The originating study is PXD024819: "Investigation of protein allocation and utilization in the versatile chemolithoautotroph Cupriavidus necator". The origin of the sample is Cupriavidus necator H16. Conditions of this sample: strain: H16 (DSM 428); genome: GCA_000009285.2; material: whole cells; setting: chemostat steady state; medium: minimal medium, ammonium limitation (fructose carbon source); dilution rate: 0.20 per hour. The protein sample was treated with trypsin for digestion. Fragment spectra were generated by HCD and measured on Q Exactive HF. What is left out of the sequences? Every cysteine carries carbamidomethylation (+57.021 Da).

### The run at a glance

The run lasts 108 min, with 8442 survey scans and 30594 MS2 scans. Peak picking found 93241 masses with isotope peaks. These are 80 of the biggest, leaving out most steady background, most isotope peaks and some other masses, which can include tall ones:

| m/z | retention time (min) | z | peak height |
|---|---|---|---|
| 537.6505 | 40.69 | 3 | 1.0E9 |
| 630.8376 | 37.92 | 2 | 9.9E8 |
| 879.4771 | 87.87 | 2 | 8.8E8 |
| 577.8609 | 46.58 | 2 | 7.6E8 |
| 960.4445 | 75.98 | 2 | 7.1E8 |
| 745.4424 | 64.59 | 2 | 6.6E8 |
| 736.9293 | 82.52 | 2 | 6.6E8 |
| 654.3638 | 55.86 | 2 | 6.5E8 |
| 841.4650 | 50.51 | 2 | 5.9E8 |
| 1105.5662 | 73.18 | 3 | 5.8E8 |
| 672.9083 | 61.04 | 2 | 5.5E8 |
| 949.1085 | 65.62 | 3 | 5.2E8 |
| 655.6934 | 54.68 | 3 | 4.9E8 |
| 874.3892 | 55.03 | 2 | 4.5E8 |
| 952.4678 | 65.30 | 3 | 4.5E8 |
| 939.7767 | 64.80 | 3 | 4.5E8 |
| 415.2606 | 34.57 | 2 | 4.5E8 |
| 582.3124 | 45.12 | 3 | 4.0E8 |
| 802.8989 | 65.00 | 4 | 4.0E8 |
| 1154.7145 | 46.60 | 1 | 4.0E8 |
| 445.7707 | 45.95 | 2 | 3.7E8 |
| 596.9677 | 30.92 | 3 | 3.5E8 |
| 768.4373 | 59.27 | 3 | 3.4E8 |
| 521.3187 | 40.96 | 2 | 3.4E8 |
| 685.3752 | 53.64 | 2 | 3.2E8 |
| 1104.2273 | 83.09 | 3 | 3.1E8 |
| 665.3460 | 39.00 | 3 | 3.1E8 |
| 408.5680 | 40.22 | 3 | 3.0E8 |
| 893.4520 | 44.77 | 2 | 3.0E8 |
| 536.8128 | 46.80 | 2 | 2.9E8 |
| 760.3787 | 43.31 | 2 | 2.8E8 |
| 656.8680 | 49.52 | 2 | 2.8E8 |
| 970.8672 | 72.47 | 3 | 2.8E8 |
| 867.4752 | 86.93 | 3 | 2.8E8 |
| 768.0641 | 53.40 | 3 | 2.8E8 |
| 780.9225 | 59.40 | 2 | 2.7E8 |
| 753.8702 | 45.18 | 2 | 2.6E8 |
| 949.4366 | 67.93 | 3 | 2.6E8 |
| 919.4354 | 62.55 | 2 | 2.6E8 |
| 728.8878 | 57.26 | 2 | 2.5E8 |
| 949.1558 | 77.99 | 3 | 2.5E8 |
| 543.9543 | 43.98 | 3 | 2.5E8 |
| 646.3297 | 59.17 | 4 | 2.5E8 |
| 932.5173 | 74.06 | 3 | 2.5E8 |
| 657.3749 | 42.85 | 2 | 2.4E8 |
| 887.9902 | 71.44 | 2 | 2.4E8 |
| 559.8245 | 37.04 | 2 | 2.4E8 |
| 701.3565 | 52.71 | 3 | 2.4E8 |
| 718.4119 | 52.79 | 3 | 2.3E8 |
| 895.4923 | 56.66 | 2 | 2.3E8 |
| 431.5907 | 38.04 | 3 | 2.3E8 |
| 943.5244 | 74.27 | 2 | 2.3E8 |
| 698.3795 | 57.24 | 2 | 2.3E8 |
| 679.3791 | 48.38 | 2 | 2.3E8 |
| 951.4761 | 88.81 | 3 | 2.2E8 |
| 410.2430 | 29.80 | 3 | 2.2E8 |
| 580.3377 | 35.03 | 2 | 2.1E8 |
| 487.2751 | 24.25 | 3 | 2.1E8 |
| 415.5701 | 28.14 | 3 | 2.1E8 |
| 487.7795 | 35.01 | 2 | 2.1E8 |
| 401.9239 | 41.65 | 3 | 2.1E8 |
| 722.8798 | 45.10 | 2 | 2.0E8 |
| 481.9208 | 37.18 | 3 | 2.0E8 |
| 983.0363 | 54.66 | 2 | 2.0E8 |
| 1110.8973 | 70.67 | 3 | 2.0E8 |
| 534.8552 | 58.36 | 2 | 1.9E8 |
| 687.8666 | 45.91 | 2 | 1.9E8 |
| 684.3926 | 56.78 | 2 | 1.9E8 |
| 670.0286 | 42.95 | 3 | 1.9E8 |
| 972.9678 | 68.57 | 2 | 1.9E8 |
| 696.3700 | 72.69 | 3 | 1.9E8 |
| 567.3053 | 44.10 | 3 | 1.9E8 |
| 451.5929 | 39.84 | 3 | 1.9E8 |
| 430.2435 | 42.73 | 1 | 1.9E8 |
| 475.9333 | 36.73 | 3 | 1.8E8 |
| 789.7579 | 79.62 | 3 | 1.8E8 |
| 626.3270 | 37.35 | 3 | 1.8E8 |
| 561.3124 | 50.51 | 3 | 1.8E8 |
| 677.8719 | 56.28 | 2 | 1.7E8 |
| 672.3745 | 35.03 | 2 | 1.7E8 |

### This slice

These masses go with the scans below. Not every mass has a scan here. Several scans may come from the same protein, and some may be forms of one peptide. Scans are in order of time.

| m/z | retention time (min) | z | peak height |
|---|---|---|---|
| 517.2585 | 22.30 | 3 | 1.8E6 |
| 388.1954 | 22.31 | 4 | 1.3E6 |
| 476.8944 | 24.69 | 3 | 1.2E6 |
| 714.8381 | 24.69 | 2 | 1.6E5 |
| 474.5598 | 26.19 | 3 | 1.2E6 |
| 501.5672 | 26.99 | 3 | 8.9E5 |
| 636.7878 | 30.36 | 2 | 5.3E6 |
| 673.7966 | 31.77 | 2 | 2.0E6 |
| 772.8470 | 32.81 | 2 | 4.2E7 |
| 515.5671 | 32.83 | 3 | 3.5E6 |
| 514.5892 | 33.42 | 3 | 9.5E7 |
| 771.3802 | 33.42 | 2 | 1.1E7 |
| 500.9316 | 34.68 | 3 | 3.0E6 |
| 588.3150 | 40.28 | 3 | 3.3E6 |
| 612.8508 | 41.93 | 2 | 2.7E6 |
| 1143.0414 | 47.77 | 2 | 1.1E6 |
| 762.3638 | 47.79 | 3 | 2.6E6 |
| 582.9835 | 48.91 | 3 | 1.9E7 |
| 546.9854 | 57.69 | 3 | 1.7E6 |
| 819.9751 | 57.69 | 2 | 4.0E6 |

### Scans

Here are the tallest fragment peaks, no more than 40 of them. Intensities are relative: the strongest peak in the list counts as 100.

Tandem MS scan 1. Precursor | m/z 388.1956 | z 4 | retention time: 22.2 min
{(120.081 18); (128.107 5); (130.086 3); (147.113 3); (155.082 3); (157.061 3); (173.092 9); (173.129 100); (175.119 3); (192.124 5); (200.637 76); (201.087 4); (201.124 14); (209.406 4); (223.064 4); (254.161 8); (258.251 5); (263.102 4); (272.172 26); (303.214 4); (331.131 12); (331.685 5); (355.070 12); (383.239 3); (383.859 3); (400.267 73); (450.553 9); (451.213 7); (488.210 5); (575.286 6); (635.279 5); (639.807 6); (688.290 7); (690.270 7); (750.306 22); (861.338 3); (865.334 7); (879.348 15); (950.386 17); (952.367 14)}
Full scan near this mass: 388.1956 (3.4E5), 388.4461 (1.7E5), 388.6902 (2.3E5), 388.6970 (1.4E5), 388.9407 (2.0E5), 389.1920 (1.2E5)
Peak annotations: {"147.113": "y1 +K", "303.214": "y2 +R", "400.267": "y3 +P", "200.637": "y3^2+", "331.685": "y5^2+ +FD", "575.286": "y9^2+", "383.859": "y9^3+", "639.807": "y10^2+ +E", "450.553": "y11^3+ +A", "201.124": "b2 +SL", "130.086": "y1-NH3", "383.239": "y3-NH3", "192.124": "y3-NH3^2+", "173.129": "a2", "173.092": "int AE-CO", "201.087": "int AE", "254.161": "int PR", "263.102": "int FD", "488.210": "int EDRS", "120.081": "immonium F"}
Suggested sequence: SLAEDRSEFDPRK, 99%
Protein: Fructose-bisphosphate aldolase, plasmid (cbbAP, Q59101)

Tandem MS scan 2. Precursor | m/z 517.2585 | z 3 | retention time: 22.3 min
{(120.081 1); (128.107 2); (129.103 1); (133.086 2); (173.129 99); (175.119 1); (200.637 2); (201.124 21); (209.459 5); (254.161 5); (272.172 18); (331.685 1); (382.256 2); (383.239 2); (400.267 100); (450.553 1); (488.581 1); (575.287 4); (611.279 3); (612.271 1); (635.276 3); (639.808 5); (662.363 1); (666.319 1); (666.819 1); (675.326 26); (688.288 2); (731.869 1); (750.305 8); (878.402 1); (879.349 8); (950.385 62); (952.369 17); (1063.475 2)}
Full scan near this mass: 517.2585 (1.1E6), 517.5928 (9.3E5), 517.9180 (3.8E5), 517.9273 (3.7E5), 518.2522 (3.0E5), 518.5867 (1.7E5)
The same neutral mass as scan 1, in a different charge state and at about the same time. The peaks in common include that scan's b2, y3, y3^2+, y5^2+, y9^2+, y10^2+ and y11^3+.
Peak annotations: {"400.267": "y3 +PRK", "200.637": "y3^2+", "662.363": "y5 +FD", "331.685": "y5^2+", "575.287": "y9^2+", "639.808": "y10^2+ +E", "675.326": "y11^2+ +A", "450.553": "y11^3+", "731.869": "y12^2+ +L", "201.124": "b2 +SL", "129.103": "y1-H2O", "382.256": "y3-H2O", "383.239": "y3-NH3", "666.319": "y11-H2O^2+", "666.819": "y11-NH3^2+", "173.129": "a2", "254.161": "int PR", "120.081": "immonium F"}
Suggested sequence: SLAEDRSEFDPRK, 99%
Protein: Fructose-bisphosphate aldolase, plasmid (cbbAP, Q59101)

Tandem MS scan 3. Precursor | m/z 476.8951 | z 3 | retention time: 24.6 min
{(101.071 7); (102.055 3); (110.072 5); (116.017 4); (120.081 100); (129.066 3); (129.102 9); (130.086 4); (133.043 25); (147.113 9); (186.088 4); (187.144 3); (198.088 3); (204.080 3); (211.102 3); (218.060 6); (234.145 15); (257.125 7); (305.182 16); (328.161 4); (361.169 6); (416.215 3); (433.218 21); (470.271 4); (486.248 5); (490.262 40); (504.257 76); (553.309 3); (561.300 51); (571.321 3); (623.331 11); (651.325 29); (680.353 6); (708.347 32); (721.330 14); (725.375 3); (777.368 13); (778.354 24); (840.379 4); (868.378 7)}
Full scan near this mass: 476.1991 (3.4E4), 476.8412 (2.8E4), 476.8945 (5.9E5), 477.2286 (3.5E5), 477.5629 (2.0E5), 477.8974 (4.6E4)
Peak annotations: {"147.113": "y1 +K", "234.145": "y2 +S", "305.182": "y3 +A", "490.262": "y5 +GQ", "561.300": "y6 +A", "721.330": "y7 +C", "361.169": "y7^2+", "778.354": "y8 +G", "433.218": "b3 +RFE", "504.257": "b4 +A", "651.325": "b5 +F", "708.347": "b6 +G", "868.378": "b7 +C", "129.102": "y1-H2O", "130.086": "y1-NH3", "416.215": "y4-NH3", "486.248": "b4-H2O", "623.331": "a5", "680.353": "a6", "840.379": "a7", "129.066": "int AG", "186.088": "int GQ", "218.060": "int GC", "257.125": "int AGQ", "328.161": "int AGQA", "101.071": "immonium Q", "102.055": "immonium E", "120.081": "immonium F", "133.043": "immonium C(cam)"}
Suggested sequence: RFEAFGCAGQASK, 99%
Protein: Fructose-bisphosphate aldolase, plasmid (cbbAP, Q59101)

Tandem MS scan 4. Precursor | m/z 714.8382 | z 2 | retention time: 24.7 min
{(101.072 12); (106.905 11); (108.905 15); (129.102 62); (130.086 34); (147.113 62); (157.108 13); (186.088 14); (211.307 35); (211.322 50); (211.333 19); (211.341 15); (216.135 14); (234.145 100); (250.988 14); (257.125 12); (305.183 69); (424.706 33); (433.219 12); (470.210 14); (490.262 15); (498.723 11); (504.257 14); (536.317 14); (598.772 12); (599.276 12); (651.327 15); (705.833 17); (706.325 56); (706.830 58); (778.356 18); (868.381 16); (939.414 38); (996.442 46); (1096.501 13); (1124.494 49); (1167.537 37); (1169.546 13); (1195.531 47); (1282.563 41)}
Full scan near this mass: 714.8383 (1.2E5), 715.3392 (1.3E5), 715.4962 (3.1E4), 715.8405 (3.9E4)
The same neutral mass as scan 3, at another charge and at about the same time. The peaks in common include scan 3's b4, b5, b7, y1, y2, y3, y5 and y8.
Peak annotations: {"147.113": "y1 +K", "234.145": "y2 +S", "305.183": "y3 +A", "490.262": "y5 +GQ", "778.356": "y8 +GCA", "433.219": "b3 +RFE", "504.257": "b4 +A", "651.327": "b5 +F", "868.381": "b7 +GC", "939.414": "b8 +A", "470.210": "b8^2+", "996.442": "b9 +G", "498.723": "b9^2+", "1124.494": "b10 +Q", "1195.531": "b11 +A", "1282.563": "b12 +S", "129.102": "y1-H2O", "130.086": "y1-NH3", "216.135": "y2-H2O", "1096.501": "a10", "1167.537": "a11", "705.833": "parent-H2O^2+", "706.325": "parent-NH3^2+", "186.088": "int GQ", "257.125": "int AGQ", "101.072": "immonium Q", "706.830": "parent-NH3^2+ isotope"}
Suggested sequence: RFEAFGCAGQASK, 99%
Protein: Fructose-bisphosphate aldolase, plasmid (cbbAP, Q59101)

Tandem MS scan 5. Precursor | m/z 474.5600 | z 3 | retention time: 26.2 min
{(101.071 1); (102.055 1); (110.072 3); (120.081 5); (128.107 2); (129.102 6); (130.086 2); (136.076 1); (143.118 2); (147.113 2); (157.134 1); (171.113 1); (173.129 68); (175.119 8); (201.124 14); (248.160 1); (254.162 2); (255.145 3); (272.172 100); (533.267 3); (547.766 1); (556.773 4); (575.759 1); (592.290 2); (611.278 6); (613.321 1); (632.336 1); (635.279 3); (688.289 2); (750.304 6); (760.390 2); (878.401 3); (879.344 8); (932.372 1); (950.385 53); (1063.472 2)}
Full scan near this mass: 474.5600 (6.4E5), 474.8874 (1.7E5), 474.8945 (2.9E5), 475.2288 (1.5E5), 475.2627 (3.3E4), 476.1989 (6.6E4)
Compared with scan 1, this peptide measures about 128.10 Da lighter. Recurring here: that scan's b2. Shifted by that mass: scan 1's y2 to 175.119 (y1 here), y3 to 272.172 (y2 here).
Peak annotations: {"175.119": "y1 +R", "272.172": "y2 +P", "611.278": "y10^2+", "201.124": "b2 +SL", "575.759": "b10^2+", "254.162": "y2-H2O", "255.145": "y2-NH3", "173.129": "a2", "102.055": "immonium E", "120.081": "immonium F"}
Suggested sequence: SLAEDRSEFDPR, 90%
Protein: Fructose-bisphosphate aldolase, plasmid (cbbAP, Q59101)

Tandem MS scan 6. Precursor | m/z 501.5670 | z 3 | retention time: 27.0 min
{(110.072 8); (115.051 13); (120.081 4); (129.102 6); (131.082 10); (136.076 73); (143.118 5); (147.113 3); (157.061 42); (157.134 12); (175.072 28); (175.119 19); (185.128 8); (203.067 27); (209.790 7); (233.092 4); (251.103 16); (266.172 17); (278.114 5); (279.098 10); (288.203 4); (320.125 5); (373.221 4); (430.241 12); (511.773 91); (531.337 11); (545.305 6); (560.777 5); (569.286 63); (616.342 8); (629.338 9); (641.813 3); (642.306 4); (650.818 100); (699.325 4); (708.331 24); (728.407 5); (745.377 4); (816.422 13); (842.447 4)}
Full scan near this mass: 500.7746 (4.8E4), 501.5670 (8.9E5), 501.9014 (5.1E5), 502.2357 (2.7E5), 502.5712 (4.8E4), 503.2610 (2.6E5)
Peak annotations: {"175.119": "y1 +R", "531.337": "y4 +VTR", "266.172": "y4^2+", "373.221": "y6^2+ +VD", "430.241": "y7^2+ +N", "511.773": "y8^2+ +Y", "569.286": "y9^2+ +D", "650.818": "y10^2+ +Y", "708.331": "y11^2+ +D", "203.067": "b2 +SD", "629.338": "y5-NH3", "728.407": "y6-NH3", "842.447": "y7-NH3", "560.777": "y9-NH3^2+", "641.813": "y10-H2O^2+", "642.306": "y10-NH3^2+", "699.325": "y11-H2O^2+", "175.072": "a2", "251.103": "int DY-CO", "278.114": "int YN", "279.098": "int DY", "136.076": "immonium Y"}
Suggested sequence: SDYDYNVDVTRR, 99%
Protein: Fructose-bisphosphate aldolase, plasmid (cbbAP, Q59101)

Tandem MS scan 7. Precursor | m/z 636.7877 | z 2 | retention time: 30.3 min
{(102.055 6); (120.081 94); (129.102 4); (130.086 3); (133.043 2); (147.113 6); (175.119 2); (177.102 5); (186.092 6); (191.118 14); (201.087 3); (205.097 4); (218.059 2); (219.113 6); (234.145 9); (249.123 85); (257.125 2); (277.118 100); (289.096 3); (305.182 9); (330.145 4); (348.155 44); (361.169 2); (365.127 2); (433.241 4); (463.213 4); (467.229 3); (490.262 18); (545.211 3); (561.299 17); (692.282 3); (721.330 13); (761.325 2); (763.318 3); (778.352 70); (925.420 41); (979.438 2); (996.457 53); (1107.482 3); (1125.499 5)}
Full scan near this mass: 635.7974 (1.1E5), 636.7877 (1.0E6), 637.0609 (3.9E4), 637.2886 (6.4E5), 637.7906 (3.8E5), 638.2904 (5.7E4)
Compared with scan 4, the neutral mass is about 156.10 Da lighter. Shared peaks include that scan's y1, y2, y3, y5 and y8. Moved by the same mass: that scan's b3 to 277.118 (b2 here), b4 to 348.155 (b3 here).
Peak annotations: {"147.113": "y1 +K", "234.145": "y2 +S", "305.182": "y3 +A", "433.241": "y4 +Q", "490.262": "y5 +G", "561.299": "y6 +A", "721.330": "y7 +C", "361.169": "y7^2+", "778.352": "y8 +G", "925.420": "y9 +F", "463.213": "y9^2+", "996.457": "y10 +A", "1125.499": "y11 +E", "277.118": "b2 +FE", "348.155": "b3 +A", "129.102": "y1-H2O", "130.086": "y1-NH3", "761.325": "y8-NH3", "979.438": "y10-NH3", "1107.482": "y11-H2O", "330.145": "b3-H2O", "249.123": "a2", "177.102": "int FG-CO", "191.118": "int AF-CO", "201.087": "int EA", "205.097": "int FG", "218.059": "int GC", "219.113": "int AF", "257.125": "int AGQ", "289.096": "int GCA", "365.127": "int FGC", "102.055": "immonium E", "120.081": "immonium F", "133.043": "immonium C(cam)"}
Suggested sequence: FEAFGCAGQASK, 99%
Protein: Fructose-bisphosphate aldolase, plasmid (cbbAP, Q59101)

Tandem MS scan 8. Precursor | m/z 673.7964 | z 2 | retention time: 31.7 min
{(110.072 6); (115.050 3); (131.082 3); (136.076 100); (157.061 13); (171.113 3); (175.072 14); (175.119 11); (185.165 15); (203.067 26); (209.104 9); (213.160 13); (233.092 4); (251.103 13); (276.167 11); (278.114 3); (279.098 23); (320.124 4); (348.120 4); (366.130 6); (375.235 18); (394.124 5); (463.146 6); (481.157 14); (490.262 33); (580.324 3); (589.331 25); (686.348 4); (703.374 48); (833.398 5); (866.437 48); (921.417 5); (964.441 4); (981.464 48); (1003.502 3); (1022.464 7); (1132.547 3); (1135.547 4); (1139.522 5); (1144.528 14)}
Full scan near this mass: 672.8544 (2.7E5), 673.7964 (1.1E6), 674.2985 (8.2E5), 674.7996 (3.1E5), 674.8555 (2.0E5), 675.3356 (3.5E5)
Relative to scan 6, this peptide measures about 156.10 Da lighter. The peaks in common include scan 6's b2 and y1. Moved by the same mass: scan 6's y4 to 375.235 (y3 here).
Peak annotations: {"175.119": "y1 +R", "276.167": "y2 +T", "375.235": "y3 +V", "490.262": "y4 +D", "589.331": "y5 +V", "703.374": "y6 +N", "866.437": "y7 +Y", "981.464": "y8 +D", "1144.528": "y9 +Y", "203.067": "b2 +SD", "366.130": "b3 +Y", "481.157": "b4 +D", "686.348": "y6-NH3", "964.441": "y8-NH3", "348.120": "b3-H2O", "463.146": "b4-H2O", "175.072": "a2", "251.103": "int DY-CO", "278.114": "int YN", "279.098": "int DY", "394.124": "int DYD", "136.076": "immonium Y"}
Suggested sequence: SDYDYNVDVTR, 99%
Protein: Fructose-bisphosphate aldolase, plasmid (cbbAP, Q59101)

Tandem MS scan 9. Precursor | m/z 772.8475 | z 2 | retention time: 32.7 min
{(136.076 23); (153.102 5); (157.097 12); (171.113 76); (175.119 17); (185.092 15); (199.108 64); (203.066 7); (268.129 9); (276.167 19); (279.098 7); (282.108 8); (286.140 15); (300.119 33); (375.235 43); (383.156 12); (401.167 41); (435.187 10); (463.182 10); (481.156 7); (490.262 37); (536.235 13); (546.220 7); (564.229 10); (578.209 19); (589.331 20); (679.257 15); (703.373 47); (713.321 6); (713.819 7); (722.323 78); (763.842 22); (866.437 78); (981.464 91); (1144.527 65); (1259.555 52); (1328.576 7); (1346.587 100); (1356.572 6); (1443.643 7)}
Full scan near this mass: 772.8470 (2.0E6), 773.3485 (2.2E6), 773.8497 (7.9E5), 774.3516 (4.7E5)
Compared with scan 8, the neutral mass is about 198.10 Da heavier. The peaks in common include scan 8's y2, y3, y4, y5, y6, y7, y8 and y9. Shifted by that mass: scan 8's b2 to 401.167 (b4 here), b3 to 564.229 (b5 here), b4 to 679.257 (b6 here).
Peak annotations: {"175.119": "y1 +R", "276.167": "y2 +T", "375.235": "y3 +V", "490.262": "y4 +D", "589.331": "y5 +V", "703.373": "y6 +N", "866.437": "y7 +Y", "981.464": "y8 +D", "1144.527": "y9 +Y", "1259.555": "y10 +D", "1346.587": "y11 +S", "1443.643": "y12 +P", "722.323": "y12^2+", "199.108": "b2 +TP", "286.140": "b3 +S", "401.167": "b4 +D", "564.229": "b5 +Y", "679.257": "b6 +D", "1328.576": "y11-H2O", "713.321": "y12-H2O^2+", "268.129": "b3-H2O", "383.156": "b4-H2O", "546.220": "b5-H2O", "171.113": "a2", "536.235": "a5", "763.842": "parent-H2O^2+", "157.097": "int PS-CO", "185.092": "int PS", "203.066": "int SD", "279.098": "int DY", "282.108": "int PSD-H2O", "300.119": "int PSD", "463.182": "int PSDY", "481.156": "int SDYD", "578.209": "int PSDYD", "136.076": "immonium Y", "713.819": "y12-H2O^2+ isotope"}
Suggested sequence: TPSDYDYNVDVTR, 99%
Protein: Fructose-bisphosphate aldolase, plasmid (cbbAP, Q59101)

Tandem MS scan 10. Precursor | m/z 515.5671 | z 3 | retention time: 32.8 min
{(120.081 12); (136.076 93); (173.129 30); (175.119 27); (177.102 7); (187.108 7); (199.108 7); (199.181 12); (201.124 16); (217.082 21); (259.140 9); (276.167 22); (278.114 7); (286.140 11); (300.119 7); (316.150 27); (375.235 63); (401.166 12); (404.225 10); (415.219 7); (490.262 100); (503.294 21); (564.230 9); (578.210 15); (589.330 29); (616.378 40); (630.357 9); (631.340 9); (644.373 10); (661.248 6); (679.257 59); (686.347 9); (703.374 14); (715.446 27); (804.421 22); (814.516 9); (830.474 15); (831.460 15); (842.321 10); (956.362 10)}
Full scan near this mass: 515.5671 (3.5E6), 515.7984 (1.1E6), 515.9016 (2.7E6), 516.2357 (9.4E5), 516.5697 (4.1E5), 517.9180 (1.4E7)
Same neutral mass as scan 9, at another charge and at about the same time. The peaks in common include scan 9's b5, b6, y1, y2, y3, y4, y5 and y6.
Peak annotations: {"175.119": "y1 +R", "276.167": "y2 +T", "375.235": "y3 +V", "490.262": "y4 +D", "589.330": "y5 +V", "703.374": "y6 +N", "199.108": "b2 +TP", "286.140": "b3 +S", "401.166": "b4 +D", "564.230": "b5 +Y", "679.257": "b6 +D", "842.321": "b7 +Y", "956.362": "b8 +N", "259.140": "y2-NH3", "686.347": "y6-NH3", "661.248": "b6-H2O", "173.129": "int VT-CO", "201.124": "int VT", "278.114": "int YN", "300.119": "int PSD", "578.210": "int PSDYD", "136.076": "immonium Y"}
Suggested sequence: TPSDYDYNVDVTR, 98%
Protein: Fructose-bisphosphate aldolase, plasmid (cbbAP, Q59101)
Likely also present: TDVVIVSAAR, charge 2, m/z 515.80; its peaks: b2 217.082, b3 316.150, y4 404.225, b4 415.219, y5 503.294, y6 616.378, y7 715.446, y8 814.516

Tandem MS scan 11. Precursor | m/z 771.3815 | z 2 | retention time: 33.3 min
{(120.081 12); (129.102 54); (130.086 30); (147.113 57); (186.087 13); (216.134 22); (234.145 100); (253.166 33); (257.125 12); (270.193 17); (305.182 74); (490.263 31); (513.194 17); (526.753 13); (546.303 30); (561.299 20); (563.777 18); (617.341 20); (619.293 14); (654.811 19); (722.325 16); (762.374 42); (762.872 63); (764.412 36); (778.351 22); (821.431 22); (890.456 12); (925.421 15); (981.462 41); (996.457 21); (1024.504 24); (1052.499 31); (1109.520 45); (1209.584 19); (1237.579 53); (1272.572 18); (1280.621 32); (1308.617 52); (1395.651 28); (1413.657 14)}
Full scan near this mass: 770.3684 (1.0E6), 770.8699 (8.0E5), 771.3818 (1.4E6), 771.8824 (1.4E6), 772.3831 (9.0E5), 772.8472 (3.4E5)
Compared with scan 3, the neutral mass is about 113.08 Da heavier. Recurring here: that scan's y1, y2, y3, y5, y6 and y8. Moved by the same mass: scan 3's b3 to 546.303 (b4 here), b4 to 617.341 (b5 here), b5 to 764.412 (b6 here), b6 to 821.431 (b7 here), b7 to 981.462 (b8 here).
Peak annotations: {"147.113": "y1 +K", "234.145": "y2 +S", "305.182": "y3 +A", "490.263": "y5 +GQ", "561.299": "y6 +A", "778.351": "y8 +GC", "925.421": "y9 +F", "996.457": "y10 +A", "1272.572": "y12 +FE", "270.193": "b2 +LR", "546.303": "b4 +FE", "617.341": "b5 +A", "764.412": "b6 +F", "821.431": "b7 +G", "981.462": "b8 +C", "1052.499": "b9 +A", "526.753": "b9^2+", "1109.520": "b10 +G", "1237.579": "b11 +Q", "619.293": "b11^2+", "1308.617": "b12 +A", "654.811": "b12^2+", "1395.651": "b13 +S", "129.102": "y1-H2O", "130.086": "y1-NH3", "216.134": "y2-H2O", "253.166": "b2-NH3", "1024.504": "a9", "1209.584": "a11", "1280.621": "a12", "762.374": "parent-H2O^2+", "762.872": "parent-NH3^2+", "186.087": "int GQ", "257.125": "int AGQ", "120.081": "immonium F"}
Suggested sequence: LRFEAFGCAGQASK, 99%
Protein: Fructose-bisphosphate aldolase, plasmid (cbbAP, Q59101)

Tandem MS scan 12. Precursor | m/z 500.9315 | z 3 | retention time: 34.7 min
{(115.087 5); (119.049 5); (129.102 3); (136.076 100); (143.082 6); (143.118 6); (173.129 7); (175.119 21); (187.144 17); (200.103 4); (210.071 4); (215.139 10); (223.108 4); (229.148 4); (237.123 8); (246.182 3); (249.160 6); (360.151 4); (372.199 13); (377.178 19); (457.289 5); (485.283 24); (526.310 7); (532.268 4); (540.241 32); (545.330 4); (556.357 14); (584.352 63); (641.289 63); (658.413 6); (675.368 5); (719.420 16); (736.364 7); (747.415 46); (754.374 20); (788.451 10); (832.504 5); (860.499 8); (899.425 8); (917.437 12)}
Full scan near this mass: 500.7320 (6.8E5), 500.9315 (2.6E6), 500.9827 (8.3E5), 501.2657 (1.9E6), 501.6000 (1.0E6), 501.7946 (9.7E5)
Peak annotations: {"175.119": "y1 +R", "377.178": "y3 +SD", "540.241": "y4 +Y", "641.289": "y5 +T", "754.374": "y6 +L", "917.437": "y7 +Y", "372.199": "b3 +RNT", "485.283": "b4 +L", "584.352": "b5 +V", "747.415": "b6 +Y", "860.499": "b7 +L", "360.151": "y3-NH3", "736.364": "y6-H2O", "899.425": "y7-H2O", "457.289": "a4", "556.357": "a5", "719.420": "a6", "832.504": "a7", "187.144": "int TL-CO", "215.139": "int TL", "136.076": "immonium Y"}
Suggested sequence: RNTLVYLTYSDR, 99%
Protein: CREA signal peptide protein (H16_B1237, Q0K1U7)

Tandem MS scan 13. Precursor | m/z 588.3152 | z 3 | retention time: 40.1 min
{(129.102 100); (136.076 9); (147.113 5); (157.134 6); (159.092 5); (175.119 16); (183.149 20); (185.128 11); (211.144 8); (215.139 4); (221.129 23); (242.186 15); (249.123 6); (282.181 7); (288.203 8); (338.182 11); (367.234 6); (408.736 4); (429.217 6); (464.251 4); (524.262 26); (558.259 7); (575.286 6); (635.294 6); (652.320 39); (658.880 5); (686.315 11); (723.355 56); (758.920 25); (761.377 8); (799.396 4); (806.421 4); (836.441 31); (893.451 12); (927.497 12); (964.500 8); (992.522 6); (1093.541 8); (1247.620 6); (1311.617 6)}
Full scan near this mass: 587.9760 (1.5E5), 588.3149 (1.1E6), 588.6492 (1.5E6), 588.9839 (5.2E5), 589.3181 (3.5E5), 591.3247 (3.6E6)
Peak annotations: {"175.119": "y1 +R", "338.182": "y2 +Y", "524.262": "y3 +W", "652.320": "y4 +Q", "723.355": "y5 +A", "836.441": "y6 +L", "964.500": "y7 +Q", "1093.541": "y8 +E", "1311.617": "y10 +AM(ox)", "761.377": "y12^2+ +PI", "242.186": "b2 +IK", "927.497": "b8", "464.251": "b8^2+", "635.294": "y4-NH3", "1247.620": "y10-CH4SO", "157.134": "int IA-CO", "183.149": "int PI-CO", "185.128": "int IA", "211.144": "int PI", "282.181": "int PIA", "429.217": "int PIAM(ox)", "558.259": "int PIAM(ox)E", "686.315": "int PIAM(ox)EQ", "136.076": "immonium Y", "159.092": "immonium W"}
Suggested sequence: IKPIAM(ox)EQLAQWYR, 99%
Protein: Fructose-bisphosphate aldolase, plasmid (cbbAP, Q59101)

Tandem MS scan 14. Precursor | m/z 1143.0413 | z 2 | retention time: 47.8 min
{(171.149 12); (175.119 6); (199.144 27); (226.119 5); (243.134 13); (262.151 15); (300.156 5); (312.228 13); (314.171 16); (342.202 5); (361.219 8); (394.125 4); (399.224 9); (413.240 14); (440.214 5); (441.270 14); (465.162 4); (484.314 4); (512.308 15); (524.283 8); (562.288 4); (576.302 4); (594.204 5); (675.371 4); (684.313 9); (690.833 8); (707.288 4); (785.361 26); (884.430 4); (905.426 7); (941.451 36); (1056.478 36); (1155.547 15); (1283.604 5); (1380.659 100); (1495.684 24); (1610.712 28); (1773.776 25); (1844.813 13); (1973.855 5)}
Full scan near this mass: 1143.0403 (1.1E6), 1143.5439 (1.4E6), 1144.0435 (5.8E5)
Peak annotations: {"175.119": "y1 +R", "262.151": "y2 +S", "361.219": "y3 +V", "524.283": "y4 +Y", "684.313": "y5 +C", "785.361": "y6 +T", "884.430": "y7 +V", "941.451": "y8 +G", "1056.478": "y9 +D", "1155.547": "y10 +V", "1283.604": "y11 +Q", "1380.659": "y12 +P", "690.833": "y12^2+", "1495.684": "y13 +D", "1610.712": "y14 +D", "1773.776": "y15 +Y", "1844.813": "y16 +A", "1973.855": "y17 +E", "199.144": "b2 +VV", "312.228": "b3 +I", "441.270": "b4 +E", "512.308": "b5 +A", "675.371": "b6 +Y", "905.426": "b8 +DD", "171.149": "a2", "484.314": "a5", "226.119": "int PQ", "243.134": "int IE", "314.171": "int IEA", "342.202": "int VIE", "394.125": "int YDD", "413.240": "int VIEA", "440.214": "int DPQV", "465.162": "int AYDD"}
Suggested sequence: VVIEAYDDPQVDGVTCYVSR, 99%
Protein: CREA signal peptide protein (H16_B1237, Q0K1U7)

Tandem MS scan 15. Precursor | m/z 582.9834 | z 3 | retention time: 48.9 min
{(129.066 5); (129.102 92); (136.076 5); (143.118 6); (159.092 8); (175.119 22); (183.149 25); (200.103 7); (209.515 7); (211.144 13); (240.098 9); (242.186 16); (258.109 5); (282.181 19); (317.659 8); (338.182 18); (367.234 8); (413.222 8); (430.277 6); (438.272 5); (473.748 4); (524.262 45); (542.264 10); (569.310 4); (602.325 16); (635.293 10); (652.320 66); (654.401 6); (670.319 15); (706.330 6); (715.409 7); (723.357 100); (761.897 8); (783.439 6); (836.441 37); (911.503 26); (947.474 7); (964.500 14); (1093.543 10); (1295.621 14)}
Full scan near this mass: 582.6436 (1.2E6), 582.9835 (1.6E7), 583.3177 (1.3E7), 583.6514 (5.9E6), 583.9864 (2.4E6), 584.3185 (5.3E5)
Against scan 13, this peptide measures about 16.00 Da lighter. Recurring here: that scan's y1, y2, y3, y4, y5, y6, y7 and y8. Shifted by that mass: that scan's b8 to 911.503, y10 to 1295.621.
Peak annotations: {"175.119": "y1 +R", "338.182": "y2 +Y", "524.262": "y3 +W", "652.320": "y4 +Q", "723.357": "y5 +A", "836.441": "y6 +L", "964.500": "y7 +Q", "1093.543": "y8 +E", "1295.621": "y10 +AM", "242.186": "b2 +IK", "654.401": "b6", "783.439": "b7 +E", "911.503": "b8 +Q", "635.293": "y4-NH3", "706.330": "y5-NH3", "947.474": "y7-NH3", "183.149": "int PI-CO", "200.103": "int AQ", "211.144": "int PI", "240.098": "int EQ-H2O", "258.109": "int EQ", "282.181": "int PIA", "413.222": "int PIAM", "542.264": "int PIAME", "670.319": "int PIAMEQ", "136.076": "immonium Y", "159.092": "immonium W"}
Suggested sequence: IKPIAMEQLAQWYR, 98%
Protein: Fructose-bisphosphate aldolase, plasmid (cbbAP, Q59101)

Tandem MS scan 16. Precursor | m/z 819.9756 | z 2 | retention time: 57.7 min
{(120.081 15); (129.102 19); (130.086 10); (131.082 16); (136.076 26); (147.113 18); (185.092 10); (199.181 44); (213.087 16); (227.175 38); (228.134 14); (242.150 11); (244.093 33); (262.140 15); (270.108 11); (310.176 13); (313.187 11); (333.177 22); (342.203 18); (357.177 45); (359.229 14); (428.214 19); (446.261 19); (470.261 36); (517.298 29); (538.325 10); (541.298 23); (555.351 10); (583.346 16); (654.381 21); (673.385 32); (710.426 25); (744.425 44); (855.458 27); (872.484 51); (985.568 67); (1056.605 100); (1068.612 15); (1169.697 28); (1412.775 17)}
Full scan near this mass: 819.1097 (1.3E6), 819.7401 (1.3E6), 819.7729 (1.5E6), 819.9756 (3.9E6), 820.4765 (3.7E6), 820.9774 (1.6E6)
Peak annotations: {"147.113": "y1 +K", "262.140": "y2 +D", "333.177": "y3 +A", "446.261": "y4 +L", "517.298": "y5 +A", "673.385": "y7 +GV", "744.425": "y8 +A", "872.484": "y9 +Q", "985.568": "y10 +I", "1056.605": "y11 +A", "1169.697": "y12 +L", "1412.775": "y14 +DQ", "227.175": "b2 +LL", "342.203": "b3 +D", "470.261": "b4 +Q", "583.346": "b5 +L", "654.381": "b6 +A", "129.102": "y1-H2O", "130.086": "y1-NH3", "855.458": "y9-NH3", "199.181": "a2", "555.351": "a5", "228.134": "int AGV", "242.150": "int QL", "244.093": "int DQ", "313.187": "int QLA", "357.177": "int LDQ", "428.214": "int DQLA"}
Suggested sequence: LLDQLAIQAGVALADK, 99%
Protein: CinA family protein (H16_A3156, Q0K6Z0)

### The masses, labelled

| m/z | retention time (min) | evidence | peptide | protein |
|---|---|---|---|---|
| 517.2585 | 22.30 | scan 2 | SLAEDRSEFDPRK | cbbAP |
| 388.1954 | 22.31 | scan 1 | SLAEDRSEFDPRK | cbbAP |
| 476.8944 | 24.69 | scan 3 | RFEAFGCAGQASK | cbbAP |
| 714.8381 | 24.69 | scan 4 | RFEAFGCAGQASK | cbbAP |
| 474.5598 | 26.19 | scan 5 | SLAEDRSEFDPR | cbbAP |
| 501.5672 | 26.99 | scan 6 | SDYDYNVDVTRR | cbbAP |
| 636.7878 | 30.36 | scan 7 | FEAFGCAGQASK | cbbAP |
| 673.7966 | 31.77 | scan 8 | SDYDYNVDVTR | cbbAP |
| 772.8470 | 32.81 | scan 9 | TPSDYDYNVDVTR | cbbAP |
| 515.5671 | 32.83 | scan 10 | TPSDYDYNVDVTR | cbbAP |
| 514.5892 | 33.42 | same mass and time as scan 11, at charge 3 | LRFEAFGCAGQASK | cbbAP |
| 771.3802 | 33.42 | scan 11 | LRFEAFGCAGQASK | cbbAP |
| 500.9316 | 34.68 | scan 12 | RNTLVYLTYSDR | CREA signal peptide protein (Q0K1U7) |
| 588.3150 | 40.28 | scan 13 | IKPIAM(ox)EQLAQWYR | cbbAP |
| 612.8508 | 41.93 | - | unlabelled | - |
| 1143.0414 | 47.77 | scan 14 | VVIEAYDDPQVDGVTCYVSR | CREA signal peptide protein (Q0K1U7) |
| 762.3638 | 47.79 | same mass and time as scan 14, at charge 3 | VVIEAYDDPQVDGVTCYVSR | CREA signal peptide protein (Q0K1U7) |
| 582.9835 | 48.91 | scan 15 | IKPIAMEQLAQWYR | cbbAP |
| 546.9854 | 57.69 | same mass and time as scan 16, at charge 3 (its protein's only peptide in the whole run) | LLDQLAIQAGVALADK | CinA family protein (Q0K6Z0) (rests on one peptide) |
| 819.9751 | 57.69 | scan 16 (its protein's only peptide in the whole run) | LLDQLAIQAGVALADK | CinA family protein (Q0K6Z0) (rests on one peptide) |

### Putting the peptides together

- Scans 1, 2, 3, 4, 5, 6, 7, 8, 9, 10, 11, 13 and 15: 9 peptides of Fructose-bisphosphate aldolase, plasmid (cbbAP, Q59101). These scans cover residues 114-127, 291-303 and 318-345 of its 345 residues.
- Scans 12 and 14: 2 peptides of CREA signal peptide protein (H16_B1237, Q0K1U7). These scans cover residues 43-62 and 125-136 of its 160 residues.